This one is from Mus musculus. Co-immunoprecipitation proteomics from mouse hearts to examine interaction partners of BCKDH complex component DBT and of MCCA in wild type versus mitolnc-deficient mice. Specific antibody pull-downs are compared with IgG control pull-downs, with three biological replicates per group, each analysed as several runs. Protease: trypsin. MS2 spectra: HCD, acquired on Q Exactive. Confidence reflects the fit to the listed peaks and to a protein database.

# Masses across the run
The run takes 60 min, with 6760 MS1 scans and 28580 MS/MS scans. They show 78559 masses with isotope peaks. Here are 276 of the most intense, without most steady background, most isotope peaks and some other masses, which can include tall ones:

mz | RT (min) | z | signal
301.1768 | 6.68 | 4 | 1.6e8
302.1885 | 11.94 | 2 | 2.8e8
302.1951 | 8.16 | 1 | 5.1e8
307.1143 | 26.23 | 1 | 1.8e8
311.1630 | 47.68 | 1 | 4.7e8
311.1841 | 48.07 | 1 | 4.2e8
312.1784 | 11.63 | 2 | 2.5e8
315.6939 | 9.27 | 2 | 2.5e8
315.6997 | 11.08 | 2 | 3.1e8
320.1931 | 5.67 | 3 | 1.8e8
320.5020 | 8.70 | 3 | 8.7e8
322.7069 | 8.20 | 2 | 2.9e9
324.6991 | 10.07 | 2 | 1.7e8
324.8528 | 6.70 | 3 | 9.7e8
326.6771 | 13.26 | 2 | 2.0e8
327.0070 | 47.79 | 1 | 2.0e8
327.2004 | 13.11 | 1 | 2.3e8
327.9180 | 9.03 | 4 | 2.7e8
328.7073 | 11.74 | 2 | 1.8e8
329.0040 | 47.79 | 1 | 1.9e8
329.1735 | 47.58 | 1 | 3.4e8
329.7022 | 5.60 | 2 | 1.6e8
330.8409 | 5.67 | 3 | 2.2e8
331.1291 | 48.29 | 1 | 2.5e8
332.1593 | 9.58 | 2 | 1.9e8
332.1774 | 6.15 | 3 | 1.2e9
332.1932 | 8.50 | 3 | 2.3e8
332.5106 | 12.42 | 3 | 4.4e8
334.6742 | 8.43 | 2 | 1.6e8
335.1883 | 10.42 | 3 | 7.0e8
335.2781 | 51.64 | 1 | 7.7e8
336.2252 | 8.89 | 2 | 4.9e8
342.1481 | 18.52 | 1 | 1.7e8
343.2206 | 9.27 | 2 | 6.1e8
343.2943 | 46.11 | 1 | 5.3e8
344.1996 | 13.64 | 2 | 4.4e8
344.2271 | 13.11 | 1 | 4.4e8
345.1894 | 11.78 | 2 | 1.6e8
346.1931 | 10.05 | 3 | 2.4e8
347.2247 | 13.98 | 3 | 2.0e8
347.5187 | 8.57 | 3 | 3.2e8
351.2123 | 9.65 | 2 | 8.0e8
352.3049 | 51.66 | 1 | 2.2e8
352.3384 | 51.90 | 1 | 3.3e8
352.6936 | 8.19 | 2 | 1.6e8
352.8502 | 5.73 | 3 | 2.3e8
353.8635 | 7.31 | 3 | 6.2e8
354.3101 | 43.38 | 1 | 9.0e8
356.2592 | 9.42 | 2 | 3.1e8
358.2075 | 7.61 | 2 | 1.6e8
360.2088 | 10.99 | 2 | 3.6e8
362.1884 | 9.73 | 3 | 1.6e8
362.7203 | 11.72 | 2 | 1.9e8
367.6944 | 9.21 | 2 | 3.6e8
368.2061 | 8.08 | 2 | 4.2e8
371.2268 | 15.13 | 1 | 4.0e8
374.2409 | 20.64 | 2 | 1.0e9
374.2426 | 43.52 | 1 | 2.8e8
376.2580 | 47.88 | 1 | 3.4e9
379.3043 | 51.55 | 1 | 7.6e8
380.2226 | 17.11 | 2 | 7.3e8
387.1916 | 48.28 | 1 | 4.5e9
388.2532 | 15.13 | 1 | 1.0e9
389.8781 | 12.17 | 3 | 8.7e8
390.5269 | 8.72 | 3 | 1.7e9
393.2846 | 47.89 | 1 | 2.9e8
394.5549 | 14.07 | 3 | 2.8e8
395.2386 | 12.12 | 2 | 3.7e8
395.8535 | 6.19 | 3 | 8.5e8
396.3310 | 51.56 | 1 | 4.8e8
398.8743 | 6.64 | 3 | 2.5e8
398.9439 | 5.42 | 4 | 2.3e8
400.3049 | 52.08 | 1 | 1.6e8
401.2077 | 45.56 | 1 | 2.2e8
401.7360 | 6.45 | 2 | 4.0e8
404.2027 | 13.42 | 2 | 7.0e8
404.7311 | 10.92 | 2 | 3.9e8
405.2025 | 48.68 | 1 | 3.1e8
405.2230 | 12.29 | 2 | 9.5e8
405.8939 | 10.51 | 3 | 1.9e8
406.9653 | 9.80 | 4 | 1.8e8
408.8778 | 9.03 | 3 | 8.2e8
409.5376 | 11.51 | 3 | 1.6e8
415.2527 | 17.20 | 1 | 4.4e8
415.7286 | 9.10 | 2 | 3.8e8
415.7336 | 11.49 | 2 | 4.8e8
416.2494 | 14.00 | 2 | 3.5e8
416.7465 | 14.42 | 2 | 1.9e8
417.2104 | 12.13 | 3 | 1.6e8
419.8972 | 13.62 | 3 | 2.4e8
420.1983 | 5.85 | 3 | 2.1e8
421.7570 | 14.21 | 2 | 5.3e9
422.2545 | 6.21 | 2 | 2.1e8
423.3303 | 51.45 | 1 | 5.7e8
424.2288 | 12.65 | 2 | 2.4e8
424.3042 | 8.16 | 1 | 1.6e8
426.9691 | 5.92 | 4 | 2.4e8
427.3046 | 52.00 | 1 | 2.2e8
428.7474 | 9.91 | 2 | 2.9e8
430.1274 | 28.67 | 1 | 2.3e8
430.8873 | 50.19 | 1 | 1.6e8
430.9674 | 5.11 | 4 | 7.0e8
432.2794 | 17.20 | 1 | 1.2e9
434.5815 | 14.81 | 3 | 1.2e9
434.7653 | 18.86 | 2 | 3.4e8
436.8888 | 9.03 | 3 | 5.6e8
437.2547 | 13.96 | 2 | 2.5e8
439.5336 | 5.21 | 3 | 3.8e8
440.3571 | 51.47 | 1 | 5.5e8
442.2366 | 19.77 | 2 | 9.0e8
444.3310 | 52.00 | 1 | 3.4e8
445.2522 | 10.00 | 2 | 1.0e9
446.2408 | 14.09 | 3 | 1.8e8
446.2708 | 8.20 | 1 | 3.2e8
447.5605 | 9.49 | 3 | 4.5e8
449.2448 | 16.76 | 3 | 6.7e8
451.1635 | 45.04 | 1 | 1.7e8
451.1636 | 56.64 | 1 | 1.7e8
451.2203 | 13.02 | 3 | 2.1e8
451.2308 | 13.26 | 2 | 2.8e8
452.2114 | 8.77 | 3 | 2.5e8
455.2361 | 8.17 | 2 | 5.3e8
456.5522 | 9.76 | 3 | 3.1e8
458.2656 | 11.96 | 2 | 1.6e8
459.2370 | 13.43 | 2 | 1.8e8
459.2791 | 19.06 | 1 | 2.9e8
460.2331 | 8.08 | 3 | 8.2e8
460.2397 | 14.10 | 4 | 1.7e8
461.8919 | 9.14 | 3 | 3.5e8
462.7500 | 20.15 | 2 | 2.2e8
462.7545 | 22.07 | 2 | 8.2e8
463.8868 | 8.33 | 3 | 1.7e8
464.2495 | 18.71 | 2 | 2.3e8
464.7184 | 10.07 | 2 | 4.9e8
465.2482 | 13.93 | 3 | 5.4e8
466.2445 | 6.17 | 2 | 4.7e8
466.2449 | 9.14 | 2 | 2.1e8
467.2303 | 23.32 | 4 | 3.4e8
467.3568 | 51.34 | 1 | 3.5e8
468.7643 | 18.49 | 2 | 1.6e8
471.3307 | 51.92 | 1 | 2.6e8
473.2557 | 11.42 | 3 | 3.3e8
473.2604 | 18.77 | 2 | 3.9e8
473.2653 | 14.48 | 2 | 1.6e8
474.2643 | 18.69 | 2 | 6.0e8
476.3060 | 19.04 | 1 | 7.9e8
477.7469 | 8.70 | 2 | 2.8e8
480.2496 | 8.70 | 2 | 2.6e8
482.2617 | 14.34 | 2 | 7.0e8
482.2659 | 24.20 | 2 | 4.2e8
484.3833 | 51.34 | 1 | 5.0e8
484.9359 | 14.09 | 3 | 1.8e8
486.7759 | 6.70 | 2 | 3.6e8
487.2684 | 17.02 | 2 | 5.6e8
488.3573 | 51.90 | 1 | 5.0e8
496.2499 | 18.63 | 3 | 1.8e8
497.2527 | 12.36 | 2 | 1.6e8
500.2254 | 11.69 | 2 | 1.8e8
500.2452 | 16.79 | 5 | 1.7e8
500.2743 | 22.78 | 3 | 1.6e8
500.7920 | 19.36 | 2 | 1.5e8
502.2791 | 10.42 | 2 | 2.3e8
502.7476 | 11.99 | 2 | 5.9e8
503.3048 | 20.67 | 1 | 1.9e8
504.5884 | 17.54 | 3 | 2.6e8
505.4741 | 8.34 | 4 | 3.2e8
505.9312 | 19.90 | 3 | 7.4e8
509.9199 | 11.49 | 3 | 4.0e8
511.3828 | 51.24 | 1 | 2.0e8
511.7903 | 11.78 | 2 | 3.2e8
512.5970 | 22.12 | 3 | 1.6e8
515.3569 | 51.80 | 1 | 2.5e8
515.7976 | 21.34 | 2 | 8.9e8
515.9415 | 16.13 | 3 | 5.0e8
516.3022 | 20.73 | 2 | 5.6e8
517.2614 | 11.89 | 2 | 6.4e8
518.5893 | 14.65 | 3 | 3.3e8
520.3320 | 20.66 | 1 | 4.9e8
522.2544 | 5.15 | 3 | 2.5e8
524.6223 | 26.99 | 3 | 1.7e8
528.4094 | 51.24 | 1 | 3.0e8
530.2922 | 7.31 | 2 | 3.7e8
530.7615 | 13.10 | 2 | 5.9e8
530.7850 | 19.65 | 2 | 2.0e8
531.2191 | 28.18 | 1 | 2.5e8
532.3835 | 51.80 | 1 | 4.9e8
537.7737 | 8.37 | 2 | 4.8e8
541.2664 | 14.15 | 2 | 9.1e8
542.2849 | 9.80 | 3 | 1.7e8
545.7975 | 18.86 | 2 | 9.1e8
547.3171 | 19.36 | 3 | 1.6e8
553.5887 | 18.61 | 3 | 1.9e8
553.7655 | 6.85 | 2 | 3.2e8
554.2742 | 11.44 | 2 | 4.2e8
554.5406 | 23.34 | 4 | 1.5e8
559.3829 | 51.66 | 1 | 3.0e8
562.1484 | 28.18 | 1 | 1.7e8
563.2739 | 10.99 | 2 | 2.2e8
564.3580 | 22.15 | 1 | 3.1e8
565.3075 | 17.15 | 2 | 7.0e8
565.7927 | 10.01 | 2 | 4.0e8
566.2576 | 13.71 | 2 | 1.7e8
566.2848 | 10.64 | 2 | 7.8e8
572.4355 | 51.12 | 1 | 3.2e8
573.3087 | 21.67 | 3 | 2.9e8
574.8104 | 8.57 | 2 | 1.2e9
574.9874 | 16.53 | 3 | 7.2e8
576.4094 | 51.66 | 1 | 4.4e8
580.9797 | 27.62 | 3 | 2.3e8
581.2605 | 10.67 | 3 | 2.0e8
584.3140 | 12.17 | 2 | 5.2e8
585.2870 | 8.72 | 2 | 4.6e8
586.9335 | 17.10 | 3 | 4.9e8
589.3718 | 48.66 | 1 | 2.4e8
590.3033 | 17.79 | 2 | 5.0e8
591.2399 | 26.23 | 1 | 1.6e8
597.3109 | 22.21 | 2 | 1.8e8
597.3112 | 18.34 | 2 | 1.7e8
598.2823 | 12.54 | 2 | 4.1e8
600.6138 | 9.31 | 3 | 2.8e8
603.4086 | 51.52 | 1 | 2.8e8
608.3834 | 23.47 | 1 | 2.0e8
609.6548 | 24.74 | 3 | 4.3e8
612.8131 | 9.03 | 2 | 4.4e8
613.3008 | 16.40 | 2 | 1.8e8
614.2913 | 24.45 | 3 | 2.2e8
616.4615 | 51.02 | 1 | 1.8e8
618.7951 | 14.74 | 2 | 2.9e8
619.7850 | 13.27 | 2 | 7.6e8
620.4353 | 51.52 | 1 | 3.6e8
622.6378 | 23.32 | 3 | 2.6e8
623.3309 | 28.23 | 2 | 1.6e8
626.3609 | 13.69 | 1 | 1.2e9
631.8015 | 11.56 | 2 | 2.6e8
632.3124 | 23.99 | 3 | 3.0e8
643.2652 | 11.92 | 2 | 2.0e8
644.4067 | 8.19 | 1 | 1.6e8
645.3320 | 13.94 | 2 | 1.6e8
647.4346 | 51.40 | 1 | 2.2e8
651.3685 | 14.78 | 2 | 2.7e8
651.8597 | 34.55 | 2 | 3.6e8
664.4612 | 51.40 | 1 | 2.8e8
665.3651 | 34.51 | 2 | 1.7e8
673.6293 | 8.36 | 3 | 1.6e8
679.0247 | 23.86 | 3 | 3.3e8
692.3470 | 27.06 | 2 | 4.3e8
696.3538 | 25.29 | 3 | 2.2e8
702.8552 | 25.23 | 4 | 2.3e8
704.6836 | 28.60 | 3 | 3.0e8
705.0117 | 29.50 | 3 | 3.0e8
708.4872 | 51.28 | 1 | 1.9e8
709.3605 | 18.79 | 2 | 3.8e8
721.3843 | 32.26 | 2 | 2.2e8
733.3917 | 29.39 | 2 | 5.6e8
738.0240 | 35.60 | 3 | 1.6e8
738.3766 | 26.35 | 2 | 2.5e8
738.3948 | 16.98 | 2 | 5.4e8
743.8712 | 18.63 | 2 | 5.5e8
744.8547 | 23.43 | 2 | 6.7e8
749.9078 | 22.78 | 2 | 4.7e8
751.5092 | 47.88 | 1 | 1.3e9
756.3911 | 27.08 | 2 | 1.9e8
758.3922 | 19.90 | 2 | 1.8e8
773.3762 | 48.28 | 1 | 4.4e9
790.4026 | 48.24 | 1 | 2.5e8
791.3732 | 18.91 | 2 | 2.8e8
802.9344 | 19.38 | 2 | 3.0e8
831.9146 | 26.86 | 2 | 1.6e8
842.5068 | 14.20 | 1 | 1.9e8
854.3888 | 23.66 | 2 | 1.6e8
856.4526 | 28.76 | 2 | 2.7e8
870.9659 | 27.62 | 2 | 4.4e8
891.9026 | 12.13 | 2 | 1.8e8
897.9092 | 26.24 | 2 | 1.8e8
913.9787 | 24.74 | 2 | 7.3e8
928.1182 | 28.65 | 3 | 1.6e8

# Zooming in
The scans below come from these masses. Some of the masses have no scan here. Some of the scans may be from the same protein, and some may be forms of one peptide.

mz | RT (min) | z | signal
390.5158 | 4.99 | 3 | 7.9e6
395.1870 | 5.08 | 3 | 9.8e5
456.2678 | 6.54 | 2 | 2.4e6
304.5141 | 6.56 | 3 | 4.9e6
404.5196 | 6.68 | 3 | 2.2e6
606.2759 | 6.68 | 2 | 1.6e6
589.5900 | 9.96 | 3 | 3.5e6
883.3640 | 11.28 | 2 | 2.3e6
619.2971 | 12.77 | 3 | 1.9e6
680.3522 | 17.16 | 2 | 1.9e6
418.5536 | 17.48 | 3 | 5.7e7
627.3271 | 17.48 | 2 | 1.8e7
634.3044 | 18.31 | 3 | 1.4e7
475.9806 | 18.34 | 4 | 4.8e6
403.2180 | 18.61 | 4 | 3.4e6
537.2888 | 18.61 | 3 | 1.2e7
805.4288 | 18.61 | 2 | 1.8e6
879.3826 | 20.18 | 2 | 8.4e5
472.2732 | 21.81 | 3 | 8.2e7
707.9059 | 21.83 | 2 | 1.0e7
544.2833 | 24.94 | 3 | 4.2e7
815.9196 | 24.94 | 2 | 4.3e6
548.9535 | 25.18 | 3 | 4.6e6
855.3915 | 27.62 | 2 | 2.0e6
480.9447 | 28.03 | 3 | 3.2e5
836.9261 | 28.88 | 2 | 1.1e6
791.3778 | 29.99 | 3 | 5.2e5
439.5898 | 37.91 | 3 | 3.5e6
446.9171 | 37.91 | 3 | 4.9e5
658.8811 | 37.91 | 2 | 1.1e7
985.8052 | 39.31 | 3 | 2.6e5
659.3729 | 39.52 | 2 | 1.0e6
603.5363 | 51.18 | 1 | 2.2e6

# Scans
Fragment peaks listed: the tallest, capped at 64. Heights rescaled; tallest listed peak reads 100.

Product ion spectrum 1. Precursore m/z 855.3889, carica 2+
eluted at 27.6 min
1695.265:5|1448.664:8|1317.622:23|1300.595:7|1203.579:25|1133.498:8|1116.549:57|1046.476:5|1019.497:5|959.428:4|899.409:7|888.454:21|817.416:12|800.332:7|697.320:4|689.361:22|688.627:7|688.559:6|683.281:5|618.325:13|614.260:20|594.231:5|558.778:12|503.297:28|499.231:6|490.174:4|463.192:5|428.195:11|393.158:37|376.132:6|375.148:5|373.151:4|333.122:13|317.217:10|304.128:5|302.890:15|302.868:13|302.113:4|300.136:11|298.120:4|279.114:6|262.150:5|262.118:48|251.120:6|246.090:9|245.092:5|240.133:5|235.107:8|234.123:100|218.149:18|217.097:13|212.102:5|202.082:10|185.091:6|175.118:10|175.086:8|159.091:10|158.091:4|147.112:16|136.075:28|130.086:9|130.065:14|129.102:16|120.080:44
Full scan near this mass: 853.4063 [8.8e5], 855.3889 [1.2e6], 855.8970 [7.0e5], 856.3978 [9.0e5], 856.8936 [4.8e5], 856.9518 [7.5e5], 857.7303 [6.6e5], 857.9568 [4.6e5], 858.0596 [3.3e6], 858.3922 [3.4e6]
Potential peptides:
- NFMNSPMAQADWVAK (99%)
From: Myosin-11 (Myh11, O08638)
Fragment matches: 120.080 Imm-F, 129.102 y1-H2O, 130.086 y1-NH3, 147.112 y1, 159.091 Imm-W, 185.091 internal-SP, 202.082 internal-NS, 218.149 y2, 234.123 a2, 245.092 b2-NH3, 246.090 internal-MN, 251.120 internal-FM-CO, 262.118 b2, 279.114 internal-FM, 300.136 internal-PMA, 302.113 internal-DW, 317.217 y3, 333.122 internal-MNS, 373.151 internal-ADW, 375.148 b3-H2O, 376.132 b3-NH3, 393.158 b3, 428.195 internal-PMAQ, 490.174 b4-NH3, 499.231 internal-PMAQA, 503.297 y4, 558.778 y10(2+), 594.231 b5, 614.260 internal-PMAQAD, 618.325 y5, 689.361 y6, 817.416 y7, 888.454 y8, 1019.497 y9, 1116.549 y10, 1203.579 y11, 1300.595 y12-NH3, 1317.622 y12, 1448.664 y13

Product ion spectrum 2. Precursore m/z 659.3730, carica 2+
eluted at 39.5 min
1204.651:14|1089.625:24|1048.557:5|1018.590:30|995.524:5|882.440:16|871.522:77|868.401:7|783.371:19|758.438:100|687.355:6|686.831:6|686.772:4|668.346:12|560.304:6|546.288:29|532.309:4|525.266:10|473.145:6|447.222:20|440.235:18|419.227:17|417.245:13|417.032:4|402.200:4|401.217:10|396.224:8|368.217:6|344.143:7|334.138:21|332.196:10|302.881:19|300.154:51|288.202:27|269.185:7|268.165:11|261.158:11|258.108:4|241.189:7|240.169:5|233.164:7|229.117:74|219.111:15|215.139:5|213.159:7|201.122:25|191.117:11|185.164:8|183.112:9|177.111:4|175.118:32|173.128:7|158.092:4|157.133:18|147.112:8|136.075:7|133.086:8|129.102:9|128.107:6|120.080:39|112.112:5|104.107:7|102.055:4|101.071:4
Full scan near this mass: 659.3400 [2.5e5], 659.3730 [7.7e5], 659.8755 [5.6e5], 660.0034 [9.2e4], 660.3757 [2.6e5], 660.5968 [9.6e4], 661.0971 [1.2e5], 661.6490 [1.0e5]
Potential peptides:
- LDAFLVLEQ(deam)LR (99%)
From: Myosin-11 (Myh11, O08638)
Fragment matches: 102.055 Imm-E, 120.080 Imm-F, 158.092 y1-NH3, 175.118 y1, 185.164 internal-LV-CO, 191.117 internal-AF-CO, 201.122 a2, 213.159 internal-LV, 219.111 internal-AF, 229.117 b2, 233.164 internal-FL-CO, 261.158 internal-FL, 288.202 y2, 300.154 b3, 332.196 internal-AFL, 334.138 internal-DAF, 417.245 y3, 419.227 a4, 447.222 b4, 532.309 a5, 546.288 y4, 560.304 b5, 758.438 y6, 871.522 y7, 1018.590 y8, 1089.625 y9, 1204.651 y10

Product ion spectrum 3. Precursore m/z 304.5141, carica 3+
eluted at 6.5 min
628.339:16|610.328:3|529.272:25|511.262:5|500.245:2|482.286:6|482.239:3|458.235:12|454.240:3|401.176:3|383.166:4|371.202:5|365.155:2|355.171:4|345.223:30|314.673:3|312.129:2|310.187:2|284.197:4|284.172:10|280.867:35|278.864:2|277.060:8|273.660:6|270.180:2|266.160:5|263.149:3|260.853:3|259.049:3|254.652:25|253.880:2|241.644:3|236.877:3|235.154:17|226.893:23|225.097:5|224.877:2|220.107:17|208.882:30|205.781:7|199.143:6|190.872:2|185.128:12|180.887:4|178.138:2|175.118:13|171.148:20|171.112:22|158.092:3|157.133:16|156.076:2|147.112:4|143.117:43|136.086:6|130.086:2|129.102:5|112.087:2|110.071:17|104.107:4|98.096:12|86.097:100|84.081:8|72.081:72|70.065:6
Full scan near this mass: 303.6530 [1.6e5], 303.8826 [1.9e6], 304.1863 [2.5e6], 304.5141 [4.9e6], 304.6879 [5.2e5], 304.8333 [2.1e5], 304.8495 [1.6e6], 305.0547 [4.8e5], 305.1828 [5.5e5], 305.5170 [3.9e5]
Potential peptides:
- LAVVASSHK (99%)
From: Myosin-11 (Myh11, O08638)
Fragment matches: 72.081 Imm-V, 84.081 Imm-K-NH3, 86.097 Imm-L/I, 110.071 Imm-H, 129.102 y1-H2O, 130.086 y1-NH3, 143.117 internal-AV-CO, 147.112 y1, 157.133 a2, 171.112 internal-AV, 171.148 internal-VV-CO, 185.128 b2, 199.143 internal-VV, 225.097 internal-SH, 266.160 y2-H2O, 270.180 internal-AVV, 284.172 y2, 284.197 b3, 312.129 internal-SSH, 314.673 y6(2+), 371.202 y3, 383.166 internal-ASSH, 458.235 y4, 511.262 y5-H2O, 529.272 y5, 610.328 y6-H2O, 628.339 y6

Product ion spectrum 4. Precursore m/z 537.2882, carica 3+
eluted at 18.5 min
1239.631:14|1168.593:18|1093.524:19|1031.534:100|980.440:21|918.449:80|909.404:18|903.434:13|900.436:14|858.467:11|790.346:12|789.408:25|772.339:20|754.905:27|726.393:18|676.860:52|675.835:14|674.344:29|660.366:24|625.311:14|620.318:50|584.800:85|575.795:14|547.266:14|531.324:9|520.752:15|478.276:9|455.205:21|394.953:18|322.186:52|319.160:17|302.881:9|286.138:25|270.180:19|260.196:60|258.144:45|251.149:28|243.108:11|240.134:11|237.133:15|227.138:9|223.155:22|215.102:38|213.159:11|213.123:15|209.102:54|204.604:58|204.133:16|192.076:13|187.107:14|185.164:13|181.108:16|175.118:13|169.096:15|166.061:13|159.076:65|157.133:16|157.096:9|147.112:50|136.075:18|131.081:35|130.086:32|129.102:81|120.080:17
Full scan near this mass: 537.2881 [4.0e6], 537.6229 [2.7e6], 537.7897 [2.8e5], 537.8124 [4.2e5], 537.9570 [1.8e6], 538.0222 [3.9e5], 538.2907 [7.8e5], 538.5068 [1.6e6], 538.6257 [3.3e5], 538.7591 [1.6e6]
Potential peptides:
- TGVLAHLEEERDLK (99%)
From: Myosin-11 (Myh11, O08638)
Fragment matches: 129.102 y1-H2O, 130.086 y1-NH3, 131.081 a2, 147.112 y1, 157.096 internal-GV, 159.076 b2, 181.108 internal-AH-CO, 185.164 internal-VL-CO, 209.102 internal-AH, 213.159 internal-VL, 223.155 internal-HL-CO, 240.134 b3-H2O, 251.149 internal-HL, 258.144 b3, 260.196 y2, 270.180 internal-GVL, 322.186 internal-LAH, 531.324 y4, 575.795 y9-H2O(2+), 584.800 y9(2+), 620.318 y10(2+), 660.366 y5, 675.835 b12(2+), 676.860 y11(2+), 726.393 y12(2+), 754.905 y13(2+), 789.408 y6, 900.436 y7-H2O, 918.449 y7, 1031.534 y8, 1168.593 y9, 1239.631 y10

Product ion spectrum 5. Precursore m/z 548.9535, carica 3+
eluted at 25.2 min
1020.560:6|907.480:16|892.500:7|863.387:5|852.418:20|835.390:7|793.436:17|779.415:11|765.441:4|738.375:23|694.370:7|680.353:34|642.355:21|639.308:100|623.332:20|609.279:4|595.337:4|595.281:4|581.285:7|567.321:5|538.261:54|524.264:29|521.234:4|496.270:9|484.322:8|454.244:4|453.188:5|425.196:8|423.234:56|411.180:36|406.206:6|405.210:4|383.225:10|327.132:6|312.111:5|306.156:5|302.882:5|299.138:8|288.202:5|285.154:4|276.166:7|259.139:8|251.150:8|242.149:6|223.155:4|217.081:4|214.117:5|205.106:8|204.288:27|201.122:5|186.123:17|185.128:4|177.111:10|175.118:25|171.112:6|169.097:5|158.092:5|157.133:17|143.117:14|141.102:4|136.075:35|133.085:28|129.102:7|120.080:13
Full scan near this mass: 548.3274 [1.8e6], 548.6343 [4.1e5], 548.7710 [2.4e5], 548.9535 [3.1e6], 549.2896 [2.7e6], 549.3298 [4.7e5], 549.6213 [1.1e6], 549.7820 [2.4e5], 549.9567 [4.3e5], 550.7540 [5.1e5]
Potential peptides:
- VC(pam)HLVGINVTDFTR (70%)
- other (30%)
From: Myosin-11 (Myh11, O08638), if the peptide is right
Fragment matches: 120.080 Imm-F, 143.117 internal-GI-CO, 158.092 y1-NH3, 171.112 internal-GI, 175.118 y1, 186.123 internal-NV-CO, 201.122 internal-VT, 214.117 internal-NV, 217.081 internal-TD, 223.155 internal-HL-CO, 251.150 internal-HL, 259.139 y2-NH3, 276.166 y2, 285.154 internal-GIN, 312.111 internal-C(pam)H, 406.206 y3-NH3, 411.180 b3, 423.234 y3, 425.196 internal-C(pam)HL, 454.244 b8(2+), 496.270 a4, 521.234 y4-NH3, 524.264 b4, 538.261 y4, 595.337 a5, 623.332 b5, 639.308 y5, 680.353 b6, 738.375 y6, 765.441 a7, 793.436 b7, 835.390 y7-NH3, 852.418 y7, 907.480 b8

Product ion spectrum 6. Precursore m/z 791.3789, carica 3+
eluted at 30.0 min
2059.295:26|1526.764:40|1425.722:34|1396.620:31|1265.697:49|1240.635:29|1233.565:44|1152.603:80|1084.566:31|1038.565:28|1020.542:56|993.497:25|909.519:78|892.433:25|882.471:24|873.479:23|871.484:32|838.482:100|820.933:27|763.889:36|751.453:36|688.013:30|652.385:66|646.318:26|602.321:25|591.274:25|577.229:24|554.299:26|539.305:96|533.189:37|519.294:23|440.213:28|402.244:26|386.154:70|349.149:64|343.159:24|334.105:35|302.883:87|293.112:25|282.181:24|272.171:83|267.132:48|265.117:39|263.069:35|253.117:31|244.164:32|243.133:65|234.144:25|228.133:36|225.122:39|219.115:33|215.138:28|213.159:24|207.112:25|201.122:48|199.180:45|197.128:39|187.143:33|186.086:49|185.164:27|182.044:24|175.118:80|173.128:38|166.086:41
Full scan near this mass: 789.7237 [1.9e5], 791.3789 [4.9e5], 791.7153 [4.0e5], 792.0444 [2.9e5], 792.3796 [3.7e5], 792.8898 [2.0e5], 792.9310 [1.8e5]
Potential peptides:
- (ac)-VEDM(ox)AELTC(cam)LNEASVLHNLR (90%)
From: Myosin-11 (Myh11, O08638)
Fragment matches: 175.118 y1, 243.133 a2, 253.117 b2-H2O, 334.105 internal-DM(ox)A, 386.154 b3, 402.244 y3, 533.189 b4, 539.305 y4, 652.385 y5, 751.453 y6, 763.889 y13(2+), 838.482 y7, 909.519 y8, 1038.565 y9, 1152.603 y10, 1265.697 y11, 1425.722 y12, 1526.764 y13

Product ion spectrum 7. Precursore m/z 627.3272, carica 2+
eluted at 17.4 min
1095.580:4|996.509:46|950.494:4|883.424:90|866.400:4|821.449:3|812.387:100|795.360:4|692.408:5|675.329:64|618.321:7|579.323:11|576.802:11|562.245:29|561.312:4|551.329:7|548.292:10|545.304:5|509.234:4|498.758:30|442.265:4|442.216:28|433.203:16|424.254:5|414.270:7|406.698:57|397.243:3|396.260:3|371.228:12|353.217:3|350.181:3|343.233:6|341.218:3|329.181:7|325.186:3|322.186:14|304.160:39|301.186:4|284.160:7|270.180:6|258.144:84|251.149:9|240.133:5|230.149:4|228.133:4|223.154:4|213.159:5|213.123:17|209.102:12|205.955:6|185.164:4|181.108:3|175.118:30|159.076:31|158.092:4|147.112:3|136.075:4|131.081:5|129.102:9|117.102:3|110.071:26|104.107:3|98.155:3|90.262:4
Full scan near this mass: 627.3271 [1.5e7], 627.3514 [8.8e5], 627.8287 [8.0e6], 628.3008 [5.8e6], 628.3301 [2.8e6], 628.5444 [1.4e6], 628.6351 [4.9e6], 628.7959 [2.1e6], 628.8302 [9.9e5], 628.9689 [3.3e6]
Against scan 4, this peptide measures about 356.20 Da lighter. Recurring here: that scan's b2 and b3. Moved by the same mass: scan 4's y4 to 175.118 (y1 here), y5 to 304.160 (y2 here), y6 to 433.203 (y3 here), y7 to 562.245 (y4 here), y8 to 675.329 (y5 here).
Potential peptides:
- TGVLAHLEEER (99%)
From: Myosin-11 (Myh11, O08638)
Fragment matches: 110.071 Imm-H, 131.081 a2, 158.092 y1-NH3, 159.076 b2, 175.118 y1, 181.108 internal-AH-CO, 185.164 internal-VL-CO, 209.102 internal-AH, 213.159 internal-VL, 223.154 internal-HL-CO, 230.149 a3, 240.133 b3-H2O, 251.149 internal-HL, 258.144 b3, 270.180 internal-GVL, 304.160 y2, 322.186 internal-LAH, 341.218 internal-GVLA, 343.233 a4, 353.217 b4-H2O, 371.228 b4, 406.698 y6(2+), 414.270 a5, 424.254 b5-H2O, 433.203 y3, 442.216 y7(2+), 442.265 b5, 498.758 y8(2+), 509.234 internal-HLEE, 548.292 y9(2+), 551.329 a6, 561.312 b6-H2O, 562.245 y4, 576.802 y10(2+), 579.323 b6, 618.321 p-H2O(2+), 675.329 y5, 692.408 b7, 795.360 y6-NH3, 812.387 y6, 821.449 b8, 866.400 y7-NH3, 883.424 y7, 950.494 b9, 996.509 y8, 1095.580 y9

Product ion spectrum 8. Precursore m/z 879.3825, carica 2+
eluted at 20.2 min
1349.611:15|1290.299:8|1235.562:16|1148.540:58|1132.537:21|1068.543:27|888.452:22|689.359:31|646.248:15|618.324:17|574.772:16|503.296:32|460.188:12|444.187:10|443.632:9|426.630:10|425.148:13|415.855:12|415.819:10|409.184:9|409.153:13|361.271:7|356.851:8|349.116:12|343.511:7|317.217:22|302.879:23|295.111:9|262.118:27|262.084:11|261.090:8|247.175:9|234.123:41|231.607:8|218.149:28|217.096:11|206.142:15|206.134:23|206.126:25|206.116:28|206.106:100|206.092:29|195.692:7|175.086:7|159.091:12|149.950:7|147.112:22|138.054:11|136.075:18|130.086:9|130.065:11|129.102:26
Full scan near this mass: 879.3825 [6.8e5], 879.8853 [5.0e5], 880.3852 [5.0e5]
Against scan 1, the neutral mass is about 47.99 Da heavier. The peaks in common include scan 1's b2, y1, y2, y3, y4, y5, y6 and y8.
Potential peptides:
- NFM(ox)NSPM(diox)AQADWVAK (90%)
From: Myosin-11 (Myh11, O08638)
Fragment matches: 129.102 y1-H2O, 130.086 y1-NH3, 147.112 y1, 159.091 Imm-W, 218.149 y2, 234.123 a2, 262.118 b2, 317.217 y3, 349.116 internal-M(ox)NS, 409.153 b3, 460.188 internal-PM(diox)AQ, 503.296 y4, 574.772 y10(2+), 618.324 y5, 646.248 internal-PM(diox)AQAD, 689.359 y6, 888.452 y8, 1148.540 y10, 1235.562 y11, 1349.611 y12

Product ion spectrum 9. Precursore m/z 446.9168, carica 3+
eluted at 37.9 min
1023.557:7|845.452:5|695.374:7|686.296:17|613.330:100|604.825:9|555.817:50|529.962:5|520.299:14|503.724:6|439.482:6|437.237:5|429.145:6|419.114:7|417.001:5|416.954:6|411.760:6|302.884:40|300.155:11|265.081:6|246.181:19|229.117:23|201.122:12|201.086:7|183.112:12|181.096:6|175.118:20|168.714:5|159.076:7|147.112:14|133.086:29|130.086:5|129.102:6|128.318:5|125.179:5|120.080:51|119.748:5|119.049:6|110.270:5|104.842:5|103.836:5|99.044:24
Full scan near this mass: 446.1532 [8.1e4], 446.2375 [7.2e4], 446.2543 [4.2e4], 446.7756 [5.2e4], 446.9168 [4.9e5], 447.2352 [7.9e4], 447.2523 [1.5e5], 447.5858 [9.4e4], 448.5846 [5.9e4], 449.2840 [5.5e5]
Potential peptides: no reliable match

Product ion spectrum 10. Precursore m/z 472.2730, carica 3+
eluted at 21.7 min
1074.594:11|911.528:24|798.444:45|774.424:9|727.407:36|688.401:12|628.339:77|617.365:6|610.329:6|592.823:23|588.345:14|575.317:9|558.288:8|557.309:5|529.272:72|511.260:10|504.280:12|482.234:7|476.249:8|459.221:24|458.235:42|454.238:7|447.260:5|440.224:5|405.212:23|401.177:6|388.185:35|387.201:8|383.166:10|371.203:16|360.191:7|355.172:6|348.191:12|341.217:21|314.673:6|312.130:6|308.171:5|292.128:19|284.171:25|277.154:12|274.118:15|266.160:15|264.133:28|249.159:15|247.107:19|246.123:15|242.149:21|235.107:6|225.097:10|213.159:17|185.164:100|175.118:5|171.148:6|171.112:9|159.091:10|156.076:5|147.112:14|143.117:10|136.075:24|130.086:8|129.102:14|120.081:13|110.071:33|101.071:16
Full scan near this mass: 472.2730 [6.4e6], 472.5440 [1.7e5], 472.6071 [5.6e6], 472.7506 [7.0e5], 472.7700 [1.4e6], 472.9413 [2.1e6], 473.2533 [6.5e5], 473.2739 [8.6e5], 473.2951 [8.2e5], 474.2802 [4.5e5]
Relative to scan 3, this peptide measures about 503.28 Da heavier. Shared peaks include scan 3's y1, y2, y3, y4, y5, y6 and y6(2+). Shifted by that mass: scan 3's b2 to 688.401 (b6 here).
Potential peptides:
- VIQYLAVVASSHK (99%)
From: Myosin-11 (Myh11, O08638)
Fragment matches: 101.071 Imm-Q, 110.071 Imm-H, 129.102 y1-H2O, 130.086 y1-NH3, 136.075 Imm-Y, 143.117 internal-AV-CO, 147.112 y1, 171.112 internal-AV, 185.164 a2, 213.159 b2, 225.097 internal-SH, 242.149 internal-IQ, 249.159 internal-YL-CO, 264.133 internal-QY-CO, 266.160 y2-H2O, 277.154 internal-YL, 284.171 y2, 292.128 internal-QY, 312.130 internal-SSH, 314.673 y6(2+), 341.217 b3, 348.191 internal-YLA, 371.203 y3, 383.166 internal-ASSH, 405.212 internal-IQY, 440.224 y4-H2O, 447.260 y9-H2O(2+), 458.235 y4, 476.249 internal-QYLA, 504.280 b4, 511.260 y5-H2O, 529.272 y5, 592.823 y11-H2O(2+), 610.329 y6-H2O, 617.365 b5, 628.339 y6, 688.401 b6, 727.407 y7, 798.444 y8, 911.528 y9, 1074.594 y10

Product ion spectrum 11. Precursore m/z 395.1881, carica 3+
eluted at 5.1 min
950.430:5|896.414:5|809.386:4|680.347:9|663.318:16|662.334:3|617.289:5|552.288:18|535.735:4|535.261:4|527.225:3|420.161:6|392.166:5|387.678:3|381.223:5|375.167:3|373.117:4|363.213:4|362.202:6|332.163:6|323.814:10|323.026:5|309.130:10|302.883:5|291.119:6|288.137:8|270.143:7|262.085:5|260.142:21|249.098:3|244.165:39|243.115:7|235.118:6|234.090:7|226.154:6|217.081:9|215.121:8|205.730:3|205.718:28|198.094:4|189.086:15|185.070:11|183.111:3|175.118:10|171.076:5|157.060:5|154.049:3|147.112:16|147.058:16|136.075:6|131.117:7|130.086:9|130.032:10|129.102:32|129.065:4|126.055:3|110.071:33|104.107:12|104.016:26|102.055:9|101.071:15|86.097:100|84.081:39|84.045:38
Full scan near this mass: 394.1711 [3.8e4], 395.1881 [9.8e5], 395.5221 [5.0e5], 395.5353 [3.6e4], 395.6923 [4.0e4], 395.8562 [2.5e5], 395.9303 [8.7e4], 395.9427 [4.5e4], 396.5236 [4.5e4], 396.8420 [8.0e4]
Potential peptides:
- LC(pam)SEQGNHPK (90%)
From: Myosin-11 (Myh11, O08638)
Fragment matches: 84.045 Imm-E-H2O, 84.081 Imm-K-NH3, 86.097 Imm-L/I, 101.071 Imm-Q, 102.055 Imm-E, 110.071 Imm-H, 129.102 y1-H2O, 130.086 y1-NH3, 147.112 y1, 189.086 internal-SE-CO, 217.081 internal-SE, 226.154 y2-H2O, 234.090 internal-C(pam)S-CO, 235.118 internal-HP, 244.165 y2, 260.142 a2, 262.085 internal-C(pam)S, 288.137 b2, 309.130 internal-GNH, 332.163 y6-NH3(2+), 363.213 y3-H2O, 375.167 b3, 381.223 y3, 527.225 y9-NH3(2+), 535.261 y5-NH3, 535.735 y9(2+), 552.288 y5, 663.318 y6-NH3, 680.347 y6, 809.386 y7, 896.414 y8

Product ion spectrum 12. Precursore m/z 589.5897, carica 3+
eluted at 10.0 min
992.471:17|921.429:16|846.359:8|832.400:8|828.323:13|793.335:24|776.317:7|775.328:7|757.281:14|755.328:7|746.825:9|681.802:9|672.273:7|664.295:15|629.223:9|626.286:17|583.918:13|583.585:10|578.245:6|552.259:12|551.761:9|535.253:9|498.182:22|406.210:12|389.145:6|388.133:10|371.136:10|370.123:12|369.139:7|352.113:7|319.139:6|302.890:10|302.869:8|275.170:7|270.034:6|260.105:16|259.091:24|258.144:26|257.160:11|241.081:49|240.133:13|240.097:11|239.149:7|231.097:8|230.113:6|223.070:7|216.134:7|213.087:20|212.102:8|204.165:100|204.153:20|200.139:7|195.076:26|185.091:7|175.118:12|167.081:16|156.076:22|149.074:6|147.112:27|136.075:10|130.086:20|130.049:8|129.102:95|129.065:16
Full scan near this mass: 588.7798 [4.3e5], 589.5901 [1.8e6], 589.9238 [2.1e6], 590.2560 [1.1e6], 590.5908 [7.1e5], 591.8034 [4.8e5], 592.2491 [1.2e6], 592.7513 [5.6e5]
Potential peptides:
- QEEEMQAKEEEMQK (99%)
From: Myosin-11 (Myh11, O08638)
Fragment matches: 129.102 y1-H2O, 130.086 y1-NH3, 147.112 y1, 200.139 internal-AK, 230.113 a2, 231.097 internal-EE-CO, 240.097 b2-H2O, 241.081 b2-NH3, 257.160 y2-H2O, 258.144 y2-NH3, 259.091 internal-EE, 260.105 internal-MQ, 275.170 y2, 369.139 b3-H2O, 370.123 b3-NH3, 371.136 internal-EMQ-H2O, 388.133 internal-EEE, 389.145 internal-EMQ, 406.210 y3, 498.182 b4-H2O, 535.253 y4, 551.761 y9-H2O(2+), 552.259 y9-H2O(2+)+i, 583.585 p-H2O(3+), 583.918 p-NH3(3+), 626.286 y10(2+), 629.223 b5-H2O, 664.295 y5, 672.273 b11-H2O(2+), 681.802 y11-H2O(2+), 755.328 y12(2+), 757.281 b6-H2O, 775.328 y6-H2O, 776.317 y6-NH3, 793.335 y6, 828.323 b7-H2O, 921.429 y7, 992.471 y8

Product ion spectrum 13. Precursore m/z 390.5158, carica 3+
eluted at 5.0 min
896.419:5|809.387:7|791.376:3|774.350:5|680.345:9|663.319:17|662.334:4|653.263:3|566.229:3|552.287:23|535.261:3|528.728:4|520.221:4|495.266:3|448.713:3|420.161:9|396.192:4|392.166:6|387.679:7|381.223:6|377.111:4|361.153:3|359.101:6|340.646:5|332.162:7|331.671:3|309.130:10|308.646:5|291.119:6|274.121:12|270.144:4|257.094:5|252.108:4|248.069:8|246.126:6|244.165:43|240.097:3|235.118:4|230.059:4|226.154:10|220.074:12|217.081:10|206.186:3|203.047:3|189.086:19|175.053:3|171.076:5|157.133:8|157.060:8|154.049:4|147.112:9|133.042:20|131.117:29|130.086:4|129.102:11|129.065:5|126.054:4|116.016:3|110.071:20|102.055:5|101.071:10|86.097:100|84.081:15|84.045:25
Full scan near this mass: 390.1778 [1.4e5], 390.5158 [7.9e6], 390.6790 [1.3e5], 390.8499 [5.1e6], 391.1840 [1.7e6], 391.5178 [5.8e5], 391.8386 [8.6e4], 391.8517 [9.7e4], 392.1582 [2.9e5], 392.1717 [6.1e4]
Against scan 11, the neutral mass is about 14.02 Da lighter. Recurring here: scan 11's y1, y2, y3, y5, y6, y7 and y8. Shifted by that mass, divided by the ion's charge: scan 11's b2 to 274.121, b3 to 361.153, y9(2+) to 528.728.
Potential peptides:
- LC(cam)SEQGNHPK (99%)
From: Myosin-11 (Myh11, O08638)
Fragment matches: 84.045 Imm-E-H2O, 84.081 Imm-K-NH3, 86.097 Imm-L/I, 101.071 Imm-Q, 102.055 Imm-E, 110.071 Imm-H, 129.102 y1-H2O, 130.086 y1-NH3, 133.042 Imm-C(cam), 147.112 y1, 189.086 internal-SE-CO, 217.081 internal-SE, 220.074 internal-C(cam)S-CO, 226.154 y2-H2O, 230.059 internal-C(cam)S-H2O, 235.118 internal-HP, 244.165 y2, 246.126 a2, 248.069 internal-C(cam)S, 252.108 internal-NH, 274.121 b2, 309.130 internal-GNH, 332.162 y6-NH3(2+), 359.101 internal-C(cam)SE-H2O, 361.153 b3, 377.111 internal-C(cam)SE, 381.223 y3, 396.192 y7-H2O(2+), 448.713 y8(2+), 495.266 y4, 528.728 y9(2+), 535.261 y5-NH3, 552.287 y5, 663.319 y6-NH3, 680.345 y6, 791.376 y7-H2O, 809.387 y7, 896.419 y8

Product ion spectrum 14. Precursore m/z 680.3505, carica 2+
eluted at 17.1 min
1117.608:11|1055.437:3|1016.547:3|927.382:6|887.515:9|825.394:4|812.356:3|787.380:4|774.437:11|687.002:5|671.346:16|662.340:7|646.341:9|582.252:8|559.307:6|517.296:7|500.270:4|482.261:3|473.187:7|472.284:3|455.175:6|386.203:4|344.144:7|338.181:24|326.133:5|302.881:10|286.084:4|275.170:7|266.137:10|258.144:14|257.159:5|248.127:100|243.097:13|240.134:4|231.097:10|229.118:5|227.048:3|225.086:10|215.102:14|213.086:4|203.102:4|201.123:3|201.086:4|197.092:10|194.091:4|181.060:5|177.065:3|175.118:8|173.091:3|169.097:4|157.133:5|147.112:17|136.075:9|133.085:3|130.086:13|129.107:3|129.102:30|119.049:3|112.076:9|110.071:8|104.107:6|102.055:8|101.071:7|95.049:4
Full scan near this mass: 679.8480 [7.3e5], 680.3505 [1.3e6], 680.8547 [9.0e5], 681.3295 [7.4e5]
Potential peptides:
- (ac)-AETELKELEQK (85%)
- other (15%)
From: Myosin-11 (Myh11, O08638)
Fragment matches: 101.071 Imm-Q, 102.055 Imm-E, 129.102 y1-H2O, 130.086 y1-NH3, 147.112 y1, 215.102 a2, 225.086 b2-H2O, 243.097 b2, 257.159 y2-H2O, 258.144 y2-NH3, 275.170 y2, 326.133 b3-H2O, 344.144 b3, 386.203 y3-H2O, 455.175 b4-H2O, 473.187 b4, 500.270 y4-NH3, 517.296 y4, 559.307 y9(2+), 646.341 y5, 671.346 p-H2O(2+), 774.437 y6, 825.394 b7-H2O, 887.515 y7, 1117.608 y9

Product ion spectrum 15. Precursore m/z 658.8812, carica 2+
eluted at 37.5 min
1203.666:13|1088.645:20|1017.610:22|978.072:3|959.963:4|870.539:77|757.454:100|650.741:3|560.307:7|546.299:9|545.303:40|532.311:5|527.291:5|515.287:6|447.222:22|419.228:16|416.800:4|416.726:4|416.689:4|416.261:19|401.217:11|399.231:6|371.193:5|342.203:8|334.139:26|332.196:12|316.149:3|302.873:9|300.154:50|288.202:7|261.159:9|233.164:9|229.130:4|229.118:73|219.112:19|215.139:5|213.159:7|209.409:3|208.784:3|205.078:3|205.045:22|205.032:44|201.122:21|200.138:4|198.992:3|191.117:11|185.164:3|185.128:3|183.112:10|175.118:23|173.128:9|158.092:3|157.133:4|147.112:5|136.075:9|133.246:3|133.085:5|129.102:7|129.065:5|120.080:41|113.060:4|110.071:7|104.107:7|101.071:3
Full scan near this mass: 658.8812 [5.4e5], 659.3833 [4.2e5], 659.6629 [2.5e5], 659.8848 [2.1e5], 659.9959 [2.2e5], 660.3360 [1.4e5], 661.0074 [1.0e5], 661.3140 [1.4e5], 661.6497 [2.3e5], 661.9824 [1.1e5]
Compared with scan 2, this peptide measures about 0.98 Da lighter. Recurring here: that scan's b2, b3, b4, b5, y1 and y2. Moved by the same mass: that scan's y3 to 416.261, y4 to 545.303, y6 to 757.454, y7 to 870.539, y8 to 1017.610.
Potential peptides:
- LDAFLVLEQLR (99%)
From: Myosin-11 (Myh11, O08638)
Fragment matches: 101.071 Imm-Q, 120.080 Imm-F, 158.092 y1-NH3, 175.118 y1, 185.164 internal-LV-CO, 191.117 internal-AF-CO, 201.122 a2, 213.159 internal-LV, 219.112 internal-AF, 229.118 b2, 233.164 internal-FL-CO, 261.159 internal-FL, 288.202 y2, 300.154 b3, 332.196 internal-AFL, 334.139 internal-DAF, 342.203 internal-VLE, 371.193 internal-LEQ, 399.231 y3-NH3, 416.261 y3, 419.228 a4, 447.222 b4, 527.291 y4-H2O, 532.311 a5, 545.303 y4, 560.307 b5, 757.454 y6, 870.539 y7, 1017.610 y8, 1088.645 y9, 1203.666 y10

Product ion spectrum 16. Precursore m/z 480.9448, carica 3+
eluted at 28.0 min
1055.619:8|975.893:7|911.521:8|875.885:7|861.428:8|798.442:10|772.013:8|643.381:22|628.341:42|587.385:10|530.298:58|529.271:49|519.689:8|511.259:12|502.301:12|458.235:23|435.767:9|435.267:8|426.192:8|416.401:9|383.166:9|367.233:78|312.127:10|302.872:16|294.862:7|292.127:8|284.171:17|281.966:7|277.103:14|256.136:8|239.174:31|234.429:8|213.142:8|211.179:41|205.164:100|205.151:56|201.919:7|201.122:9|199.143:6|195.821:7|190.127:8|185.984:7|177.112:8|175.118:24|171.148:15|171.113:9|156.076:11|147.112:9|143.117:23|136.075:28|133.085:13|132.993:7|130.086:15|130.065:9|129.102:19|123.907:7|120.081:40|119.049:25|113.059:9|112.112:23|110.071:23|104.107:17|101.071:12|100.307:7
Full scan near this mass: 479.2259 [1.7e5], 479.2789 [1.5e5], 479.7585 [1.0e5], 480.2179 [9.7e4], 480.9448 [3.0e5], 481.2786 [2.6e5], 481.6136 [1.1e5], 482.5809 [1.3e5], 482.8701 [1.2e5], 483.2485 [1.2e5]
Relative to scan 10, this peptide measures about 26.02 Da heavier. Recurring here: scan 10's y1, y2, y4, y5, y6, y8 and y9. Moved by the same mass: scan 10's b2 to 239.174, b3 to 367.233, b4 to 530.298, b5 to 643.381.
Potential peptides:
- (+26)-VIQYLAVVASSHK (90%)
From: Myosin-11 (Myh11, O08638)
Fragment matches: 101.071 Imm-Q, 110.071 Imm-H, 129.102 y1-H2O, 130.086 y1-NH3, 136.075 Imm-Y, 143.117 internal-AV-CO, 147.112 y1, 171.113 internal-AV, 171.148 internal-VV-CO, 199.143 internal-VV, 211.179 a2, 239.174 b2, 256.136 y5-H2O(2+), 284.171 y2, 292.127 internal-QY, 312.127 internal-SSH, 367.233 b3, 383.166 internal-ASSH, 458.235 y4, 502.301 a4, 511.259 y5-H2O, 529.271 y5, 530.298 b4, 628.341 y6, 643.381 b5, 798.442 y8, 911.521 y9

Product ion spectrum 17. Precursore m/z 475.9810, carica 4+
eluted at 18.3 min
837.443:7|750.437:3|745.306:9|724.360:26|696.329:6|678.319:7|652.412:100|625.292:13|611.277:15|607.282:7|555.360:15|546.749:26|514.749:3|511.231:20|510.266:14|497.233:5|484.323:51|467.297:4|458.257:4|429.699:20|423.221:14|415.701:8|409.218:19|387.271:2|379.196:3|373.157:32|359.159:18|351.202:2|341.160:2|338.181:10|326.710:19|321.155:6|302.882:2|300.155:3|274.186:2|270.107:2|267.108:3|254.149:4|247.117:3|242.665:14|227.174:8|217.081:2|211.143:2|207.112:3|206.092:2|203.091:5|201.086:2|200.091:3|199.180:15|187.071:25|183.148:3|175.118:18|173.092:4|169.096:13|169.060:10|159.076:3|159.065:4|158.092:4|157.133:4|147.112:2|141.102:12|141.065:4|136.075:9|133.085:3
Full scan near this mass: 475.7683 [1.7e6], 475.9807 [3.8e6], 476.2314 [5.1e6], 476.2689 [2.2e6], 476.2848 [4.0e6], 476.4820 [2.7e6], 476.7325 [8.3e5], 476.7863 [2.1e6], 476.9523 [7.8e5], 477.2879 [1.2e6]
Potential peptides:
- HEM(ox)PPHIYAIADTAYR (99%)
From: Myosin-11 (Myh11, O08638)
Fragment matches: 136.075 Imm-Y, 158.092 y1-NH3, 175.118 y1, 267.108 b2, 300.155 internal-IAD, 321.155 y2-NH3, 338.181 y2, 341.160 b8(3+), 373.157 b6(2+), 409.218 y3, 429.699 b7(2+), 510.266 y4, 511.231 b8(2+), 546.749 b9(2+), 607.282 y5-H2O, 625.292 y5, 678.319 y6-H2O, 696.329 y6, 745.306 b6

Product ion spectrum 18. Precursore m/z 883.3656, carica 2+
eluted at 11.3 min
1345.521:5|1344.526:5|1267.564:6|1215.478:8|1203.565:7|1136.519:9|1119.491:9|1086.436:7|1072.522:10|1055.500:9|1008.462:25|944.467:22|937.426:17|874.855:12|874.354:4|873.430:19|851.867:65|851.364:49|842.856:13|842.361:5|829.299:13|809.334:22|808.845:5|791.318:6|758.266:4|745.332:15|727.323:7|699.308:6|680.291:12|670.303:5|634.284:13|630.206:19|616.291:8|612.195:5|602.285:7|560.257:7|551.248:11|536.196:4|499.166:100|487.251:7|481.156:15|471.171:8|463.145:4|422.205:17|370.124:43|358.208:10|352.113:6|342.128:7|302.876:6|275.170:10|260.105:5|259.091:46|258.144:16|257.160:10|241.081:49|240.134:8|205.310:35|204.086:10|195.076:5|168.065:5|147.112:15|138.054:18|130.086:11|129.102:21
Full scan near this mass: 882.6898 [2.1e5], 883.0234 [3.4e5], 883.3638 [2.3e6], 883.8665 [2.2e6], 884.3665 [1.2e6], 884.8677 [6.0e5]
Potential peptides:
- (pyro)-QEEEMQAKEEEM(ox)QK (99%)
From: Myosin-11 (Myh11, O08638)
Fragment matches: 129.102 y1-H2O, 130.086 y1-NH3, 147.112 y1, 241.081 b2, 257.160 y2-H2O, 258.144 y2-NH3, 259.091 internal-EE, 260.105 internal-MQ, 275.170 y2, 342.128 a3, 352.113 b3-H2O, 358.208 y3-CH4SO, 370.124 b3, 422.205 y3, 471.171 a4, 481.156 b4-H2O, 487.251 y4-CH4SO, 499.166 b4, 551.248 y4, 602.285 y10-CH4SO(2+), 612.195 b5-H2O, 616.291 y5-CH4SO, 630.206 b5, 634.284 y10(2+), 680.291 y5, 745.332 y6-CH4SO, 758.266 b6, 791.318 y6-H2O, 809.334 y6, 829.299 b7, 851.364 p-CH4SO(2+), 851.867 p-CH4SO(2+)+i, 873.430 y7-CH4SO, 874.354 p-H2O(2+), 874.855 p-NH3(2+), 937.426 y7, 944.467 y8-CH4SO, 1008.462 y8, 1072.522 y9-CH4SO, 1086.436 b9, 1119.491 y9-NH3, 1136.519 y9, 1203.565 y10-CH4SO, 1215.478 b10, 1267.564 y10, 1344.526 b11, 1345.521 b11+i

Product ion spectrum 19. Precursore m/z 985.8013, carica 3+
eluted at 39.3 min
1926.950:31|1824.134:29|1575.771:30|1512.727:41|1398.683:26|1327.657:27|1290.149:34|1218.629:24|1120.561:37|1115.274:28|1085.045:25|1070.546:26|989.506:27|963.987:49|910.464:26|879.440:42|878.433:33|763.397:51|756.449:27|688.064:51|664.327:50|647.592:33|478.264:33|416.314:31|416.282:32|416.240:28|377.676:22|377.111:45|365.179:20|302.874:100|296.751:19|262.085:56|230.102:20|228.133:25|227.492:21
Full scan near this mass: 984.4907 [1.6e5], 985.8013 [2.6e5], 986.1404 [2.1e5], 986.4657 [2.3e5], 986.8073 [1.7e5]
Potential peptides:
- NM(ox)DPLNDNVTSLLNASSDKFVADLW(diox)K (40%)
- other (60%)
From: Myosin-11 (Myh11, O08638), if the peptide is right
Fragment matches: 228.133 internal-LN, 262.085 b2, 365.179 y2, 377.111 b3, 478.264 y3, 664.327 y5, 763.397 y6, 910.464 y7, 963.987 y17(2+), 1070.546 y19(2+), 1290.149 y23(2+), 1327.657 y11, 1398.683 y12, 1512.727 y13

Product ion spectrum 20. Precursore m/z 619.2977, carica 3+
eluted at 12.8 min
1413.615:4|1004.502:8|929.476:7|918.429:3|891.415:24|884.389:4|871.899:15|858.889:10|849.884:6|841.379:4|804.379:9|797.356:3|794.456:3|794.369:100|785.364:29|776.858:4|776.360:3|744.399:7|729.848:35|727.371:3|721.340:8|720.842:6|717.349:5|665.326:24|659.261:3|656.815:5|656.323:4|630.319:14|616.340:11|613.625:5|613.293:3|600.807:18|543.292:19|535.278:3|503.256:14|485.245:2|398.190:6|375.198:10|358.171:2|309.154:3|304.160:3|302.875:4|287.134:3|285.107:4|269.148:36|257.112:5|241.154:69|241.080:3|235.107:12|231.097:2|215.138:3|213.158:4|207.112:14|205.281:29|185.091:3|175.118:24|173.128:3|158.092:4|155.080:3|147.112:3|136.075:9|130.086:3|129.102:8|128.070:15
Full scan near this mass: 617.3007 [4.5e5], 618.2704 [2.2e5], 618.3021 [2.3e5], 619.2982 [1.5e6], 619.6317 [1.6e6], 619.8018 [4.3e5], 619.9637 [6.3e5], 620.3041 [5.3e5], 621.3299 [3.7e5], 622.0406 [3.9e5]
Potential peptides:
- (+26)-LEEEEDRGQQLQAER (85%)
- other (15%)
From: a variant or close relative of Myosin-11 (Myh11, O08638)
Fragment matches: 158.092 y1-NH3, 175.118 y1, 241.154 a2, 269.148 b2, 287.134 y2-NH3, 304.160 y2, 358.171 y3-NH3, 375.198 y3, 398.190 b3, 485.245 y4-H2O, 503.256 y4, 543.292 y9(2+), 600.807 y10(2+), 613.293 p-H2O(3+), 613.625 p-NH3(3+), 616.340 y5, 656.323 y11-H2O(2+), 656.815 y11-NH3(2+), 665.326 y11(2+), 720.842 y12-H2O(2+), 721.340 y12-NH3(2+), 727.371 y6-NH3, 729.848 y12(2+), 744.399 y6, 776.858 b13(2+), 785.364 y13-H2O(2+), 794.369 y13(2+), 841.379 b14(2+), 849.884 y14-H2O(2+), 858.889 y14(2+), 929.476 y8

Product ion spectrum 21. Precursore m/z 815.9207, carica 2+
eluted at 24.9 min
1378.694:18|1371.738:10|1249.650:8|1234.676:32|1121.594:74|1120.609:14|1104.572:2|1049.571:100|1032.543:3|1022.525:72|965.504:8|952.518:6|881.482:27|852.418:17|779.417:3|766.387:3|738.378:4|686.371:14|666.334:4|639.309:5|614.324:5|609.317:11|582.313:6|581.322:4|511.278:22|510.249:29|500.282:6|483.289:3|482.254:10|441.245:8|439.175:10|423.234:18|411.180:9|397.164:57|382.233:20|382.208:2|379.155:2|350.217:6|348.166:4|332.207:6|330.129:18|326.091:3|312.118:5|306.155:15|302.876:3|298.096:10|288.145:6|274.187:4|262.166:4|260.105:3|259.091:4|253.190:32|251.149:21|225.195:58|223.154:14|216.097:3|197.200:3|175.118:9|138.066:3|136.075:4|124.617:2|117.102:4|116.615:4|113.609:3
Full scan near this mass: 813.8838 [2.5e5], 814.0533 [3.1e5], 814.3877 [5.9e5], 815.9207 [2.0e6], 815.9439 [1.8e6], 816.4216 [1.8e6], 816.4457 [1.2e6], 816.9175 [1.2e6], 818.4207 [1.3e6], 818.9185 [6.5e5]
Potential peptides:
- VC(cam)HLVGINVTDFTR (99%)
From: Myosin-11 (Myh11, O08638)
Fragment matches: 175.118 y1, 223.154 internal-HL-CO, 251.149 internal-HL, 260.105 b2, 298.096 internal-C(cam)H, 350.217 internal-HLV, 379.155 b3-H2O, 397.164 b3, 411.180 internal-C(cam)HL, 423.234 y3, 482.254 a4, 510.249 b4, 581.322 a5, 609.317 b5, 639.309 y5, 666.334 b6, 686.371 y12(2+), 738.378 y6, 766.387 y13(2+), 779.417 b7, 852.418 y7, 965.504 y8, 1022.525 y9, 1104.572 y10-NH3, 1121.594 y10, 1234.676 y11, 1371.738 y12

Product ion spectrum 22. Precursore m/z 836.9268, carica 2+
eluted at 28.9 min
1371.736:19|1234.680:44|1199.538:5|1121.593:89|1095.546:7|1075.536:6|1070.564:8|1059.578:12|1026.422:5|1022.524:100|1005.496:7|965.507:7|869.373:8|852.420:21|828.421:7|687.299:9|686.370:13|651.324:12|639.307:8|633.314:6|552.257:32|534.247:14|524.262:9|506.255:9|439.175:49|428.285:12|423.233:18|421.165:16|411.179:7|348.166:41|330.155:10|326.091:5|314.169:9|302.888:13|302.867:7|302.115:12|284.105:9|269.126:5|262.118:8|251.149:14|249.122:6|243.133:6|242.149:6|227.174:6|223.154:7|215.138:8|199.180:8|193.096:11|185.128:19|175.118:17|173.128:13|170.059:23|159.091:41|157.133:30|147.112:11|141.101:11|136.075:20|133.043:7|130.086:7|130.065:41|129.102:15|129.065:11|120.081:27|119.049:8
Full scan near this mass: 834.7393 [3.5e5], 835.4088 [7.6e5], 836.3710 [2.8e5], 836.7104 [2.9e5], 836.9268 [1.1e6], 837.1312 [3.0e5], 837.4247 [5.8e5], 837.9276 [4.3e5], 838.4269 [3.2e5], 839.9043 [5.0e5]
Against scan 21, this peptide measures about 42.01 Da heavier. Recurring here: that scan's y5, y7, y8, y9, y10, y11, y12 and y12(2+). Moved by the same mass: scan 21's b2 to 302.115, b3 to 439.175, b4 to 552.257, b5 to 651.324.
Potential peptides:
- (ac)-VC(cam)HLVGINVTDFTR (80%)
- other (20%)
From: Myosin-11 (Myh11, O08638), if the peptide is right
Fragment matches: 120.081 Imm-F, 133.043 Imm-C(cam), 175.118 y1, 223.154 internal-HL-CO, 249.122 internal-FT, 251.149 internal-HL, 284.105 b2-H2O, 302.115 b2, 411.179 a3, 421.165 b3-H2O, 423.233 y3, 439.175 b3, 524.262 a4, 534.247 b4-H2O, 552.257 b4, 633.314 b5-H2O, 639.307 y5, 651.324 b5, 686.370 y12(2+), 852.420 y7, 965.507 y8, 1005.496 y9-NH3, 1022.524 y9, 1121.593 y10, 1234.680 y11, 1371.736 y12

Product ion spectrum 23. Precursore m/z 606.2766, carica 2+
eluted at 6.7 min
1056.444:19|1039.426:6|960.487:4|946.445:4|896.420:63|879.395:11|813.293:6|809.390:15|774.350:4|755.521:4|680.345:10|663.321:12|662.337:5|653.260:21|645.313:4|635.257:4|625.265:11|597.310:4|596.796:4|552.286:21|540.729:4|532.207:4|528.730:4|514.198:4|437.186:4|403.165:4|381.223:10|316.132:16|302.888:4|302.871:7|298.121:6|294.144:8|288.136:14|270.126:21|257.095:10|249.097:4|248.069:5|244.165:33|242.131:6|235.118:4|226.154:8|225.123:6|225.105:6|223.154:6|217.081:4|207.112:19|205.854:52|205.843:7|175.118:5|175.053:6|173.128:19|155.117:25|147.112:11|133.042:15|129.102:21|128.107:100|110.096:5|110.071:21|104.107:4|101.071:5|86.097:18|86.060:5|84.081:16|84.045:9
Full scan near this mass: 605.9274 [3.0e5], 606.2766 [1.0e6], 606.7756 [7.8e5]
Relative to scan 13, this peptide measures about 42.01 Da heavier. Shared peaks include scan 13's y1, y2, y3, y5, y6, y7, y8 and y9(2+). Moved by the same mass: that scan's b2 to 316.132, b3 to 403.165.
Potential peptides:
- (ac)-LC(cam)SEQGNHPK (85%)
- other (15%)
From: Myosin-11 (Myh11, O08638)
Fragment matches: 84.045 Imm-E-H2O, 84.081 Imm-K-NH3, 86.097 Imm-L/I, 101.071 Imm-Q, 110.071 Imm-H, 128.107 a1, 129.102 y1-H2O, 133.042 Imm-C(cam), 147.112 y1, 217.081 internal-SE, 226.154 y2-H2O, 235.118 internal-HP, 244.165 y2, 248.069 internal-C(cam)S, 288.136 a2, 298.121 b2-H2O, 316.132 b2, 381.223 y3, 403.165 b3, 437.186 internal-QGNH, 514.198 b4-H2O, 528.730 y9(2+), 532.207 b4, 552.286 y5, 663.321 y6-NH3, 680.345 y6, 809.390 y7, 879.395 y8-NH3, 896.420 y8, 1039.426 y9-NH3, 1056.444 y9

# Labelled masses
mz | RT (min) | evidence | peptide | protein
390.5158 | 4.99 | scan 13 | LC(cam)SEQGNHPK | Myh11
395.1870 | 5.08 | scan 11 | LC(pam)SEQGNHPK | Myh11
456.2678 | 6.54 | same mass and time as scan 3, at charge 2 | LAVVASSHK | Myh11
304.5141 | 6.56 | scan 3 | LAVVASSHK | Myh11
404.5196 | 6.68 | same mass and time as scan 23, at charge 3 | (ac)-LC(cam)SEQGNHPK | Myh11
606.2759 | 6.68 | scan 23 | (ac)-LC(cam)SEQGNHPK | Myh11
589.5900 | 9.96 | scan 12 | QEEEMQAKEEEMQK | Myh11
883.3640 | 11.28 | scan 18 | (pyro)-QEEEMQAKEEEM(ox)QK | Myh11
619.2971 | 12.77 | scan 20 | (+26)-LEEEEDRGQQLQAER | a variant or close relative of Myh11
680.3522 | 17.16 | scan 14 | (ac)-AETELKELEQK | Myh11
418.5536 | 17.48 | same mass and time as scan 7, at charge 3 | TGVLAHLEEER | Myh11
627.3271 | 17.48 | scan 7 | TGVLAHLEEER | Myh11
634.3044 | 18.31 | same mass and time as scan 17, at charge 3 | HEM(ox)PPHIYAIADTAYR | Myh11
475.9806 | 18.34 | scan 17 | HEM(ox)PPHIYAIADTAYR | Myh11
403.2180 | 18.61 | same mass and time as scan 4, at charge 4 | TGVLAHLEEERDLK | Myh11
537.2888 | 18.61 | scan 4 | TGVLAHLEEERDLK | Myh11
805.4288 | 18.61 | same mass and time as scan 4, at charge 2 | TGVLAHLEEERDLK | Myh11
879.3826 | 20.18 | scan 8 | NFM(ox)NSPM(diox)AQADWVAK | Myh11
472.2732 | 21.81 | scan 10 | VIQYLAVVASSHK | Myh11
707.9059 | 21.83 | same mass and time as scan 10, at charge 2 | VIQYLAVVASSHK | Myh11
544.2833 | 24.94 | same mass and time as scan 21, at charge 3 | VC(cam)HLVGINVTDFTR | Myh11
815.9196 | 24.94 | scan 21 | VC(cam)HLVGINVTDFTR | Myh11
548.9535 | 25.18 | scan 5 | VC(pam)HLVGINVTDFTR (uncertain) | Myh11, if the peptide is right
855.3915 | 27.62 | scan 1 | NFMNSPMAQADWVAK | Myh11
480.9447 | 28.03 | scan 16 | (+26)-VIQYLAVVASSHK | Myh11
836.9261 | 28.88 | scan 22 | (ac)-VC(cam)HLVGINVTDFTR (uncertain) | Myh11, if the peptide is right
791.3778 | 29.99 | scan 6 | (ac)-VEDM(ox)AELTC(cam)LNEASVLHNLR | Myh11
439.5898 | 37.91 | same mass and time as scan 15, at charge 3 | LDAFLVLEQLR | Myh11
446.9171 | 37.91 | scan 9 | not assigned | -
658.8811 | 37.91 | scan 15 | LDAFLVLEQLR | Myh11
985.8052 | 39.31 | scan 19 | NM(ox)DPLNDNVTSLLNASSDKFVADLW(diox)K (only a guess) | Myh11, if the peptide is right
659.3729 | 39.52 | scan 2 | LDAFLVLEQ(deam)LR | Myh11
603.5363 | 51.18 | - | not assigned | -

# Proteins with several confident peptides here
- Scans 1, 2, 3, 4, 6, 7, 8, 10, 11, 12, 13, 14, 15, 16, 17, 18, 20, 21 and 23: 13 peptides of Myosin-11 (Myh11, O08638) or of its close relatives. Scans 5, 19 and 22 may belong here too.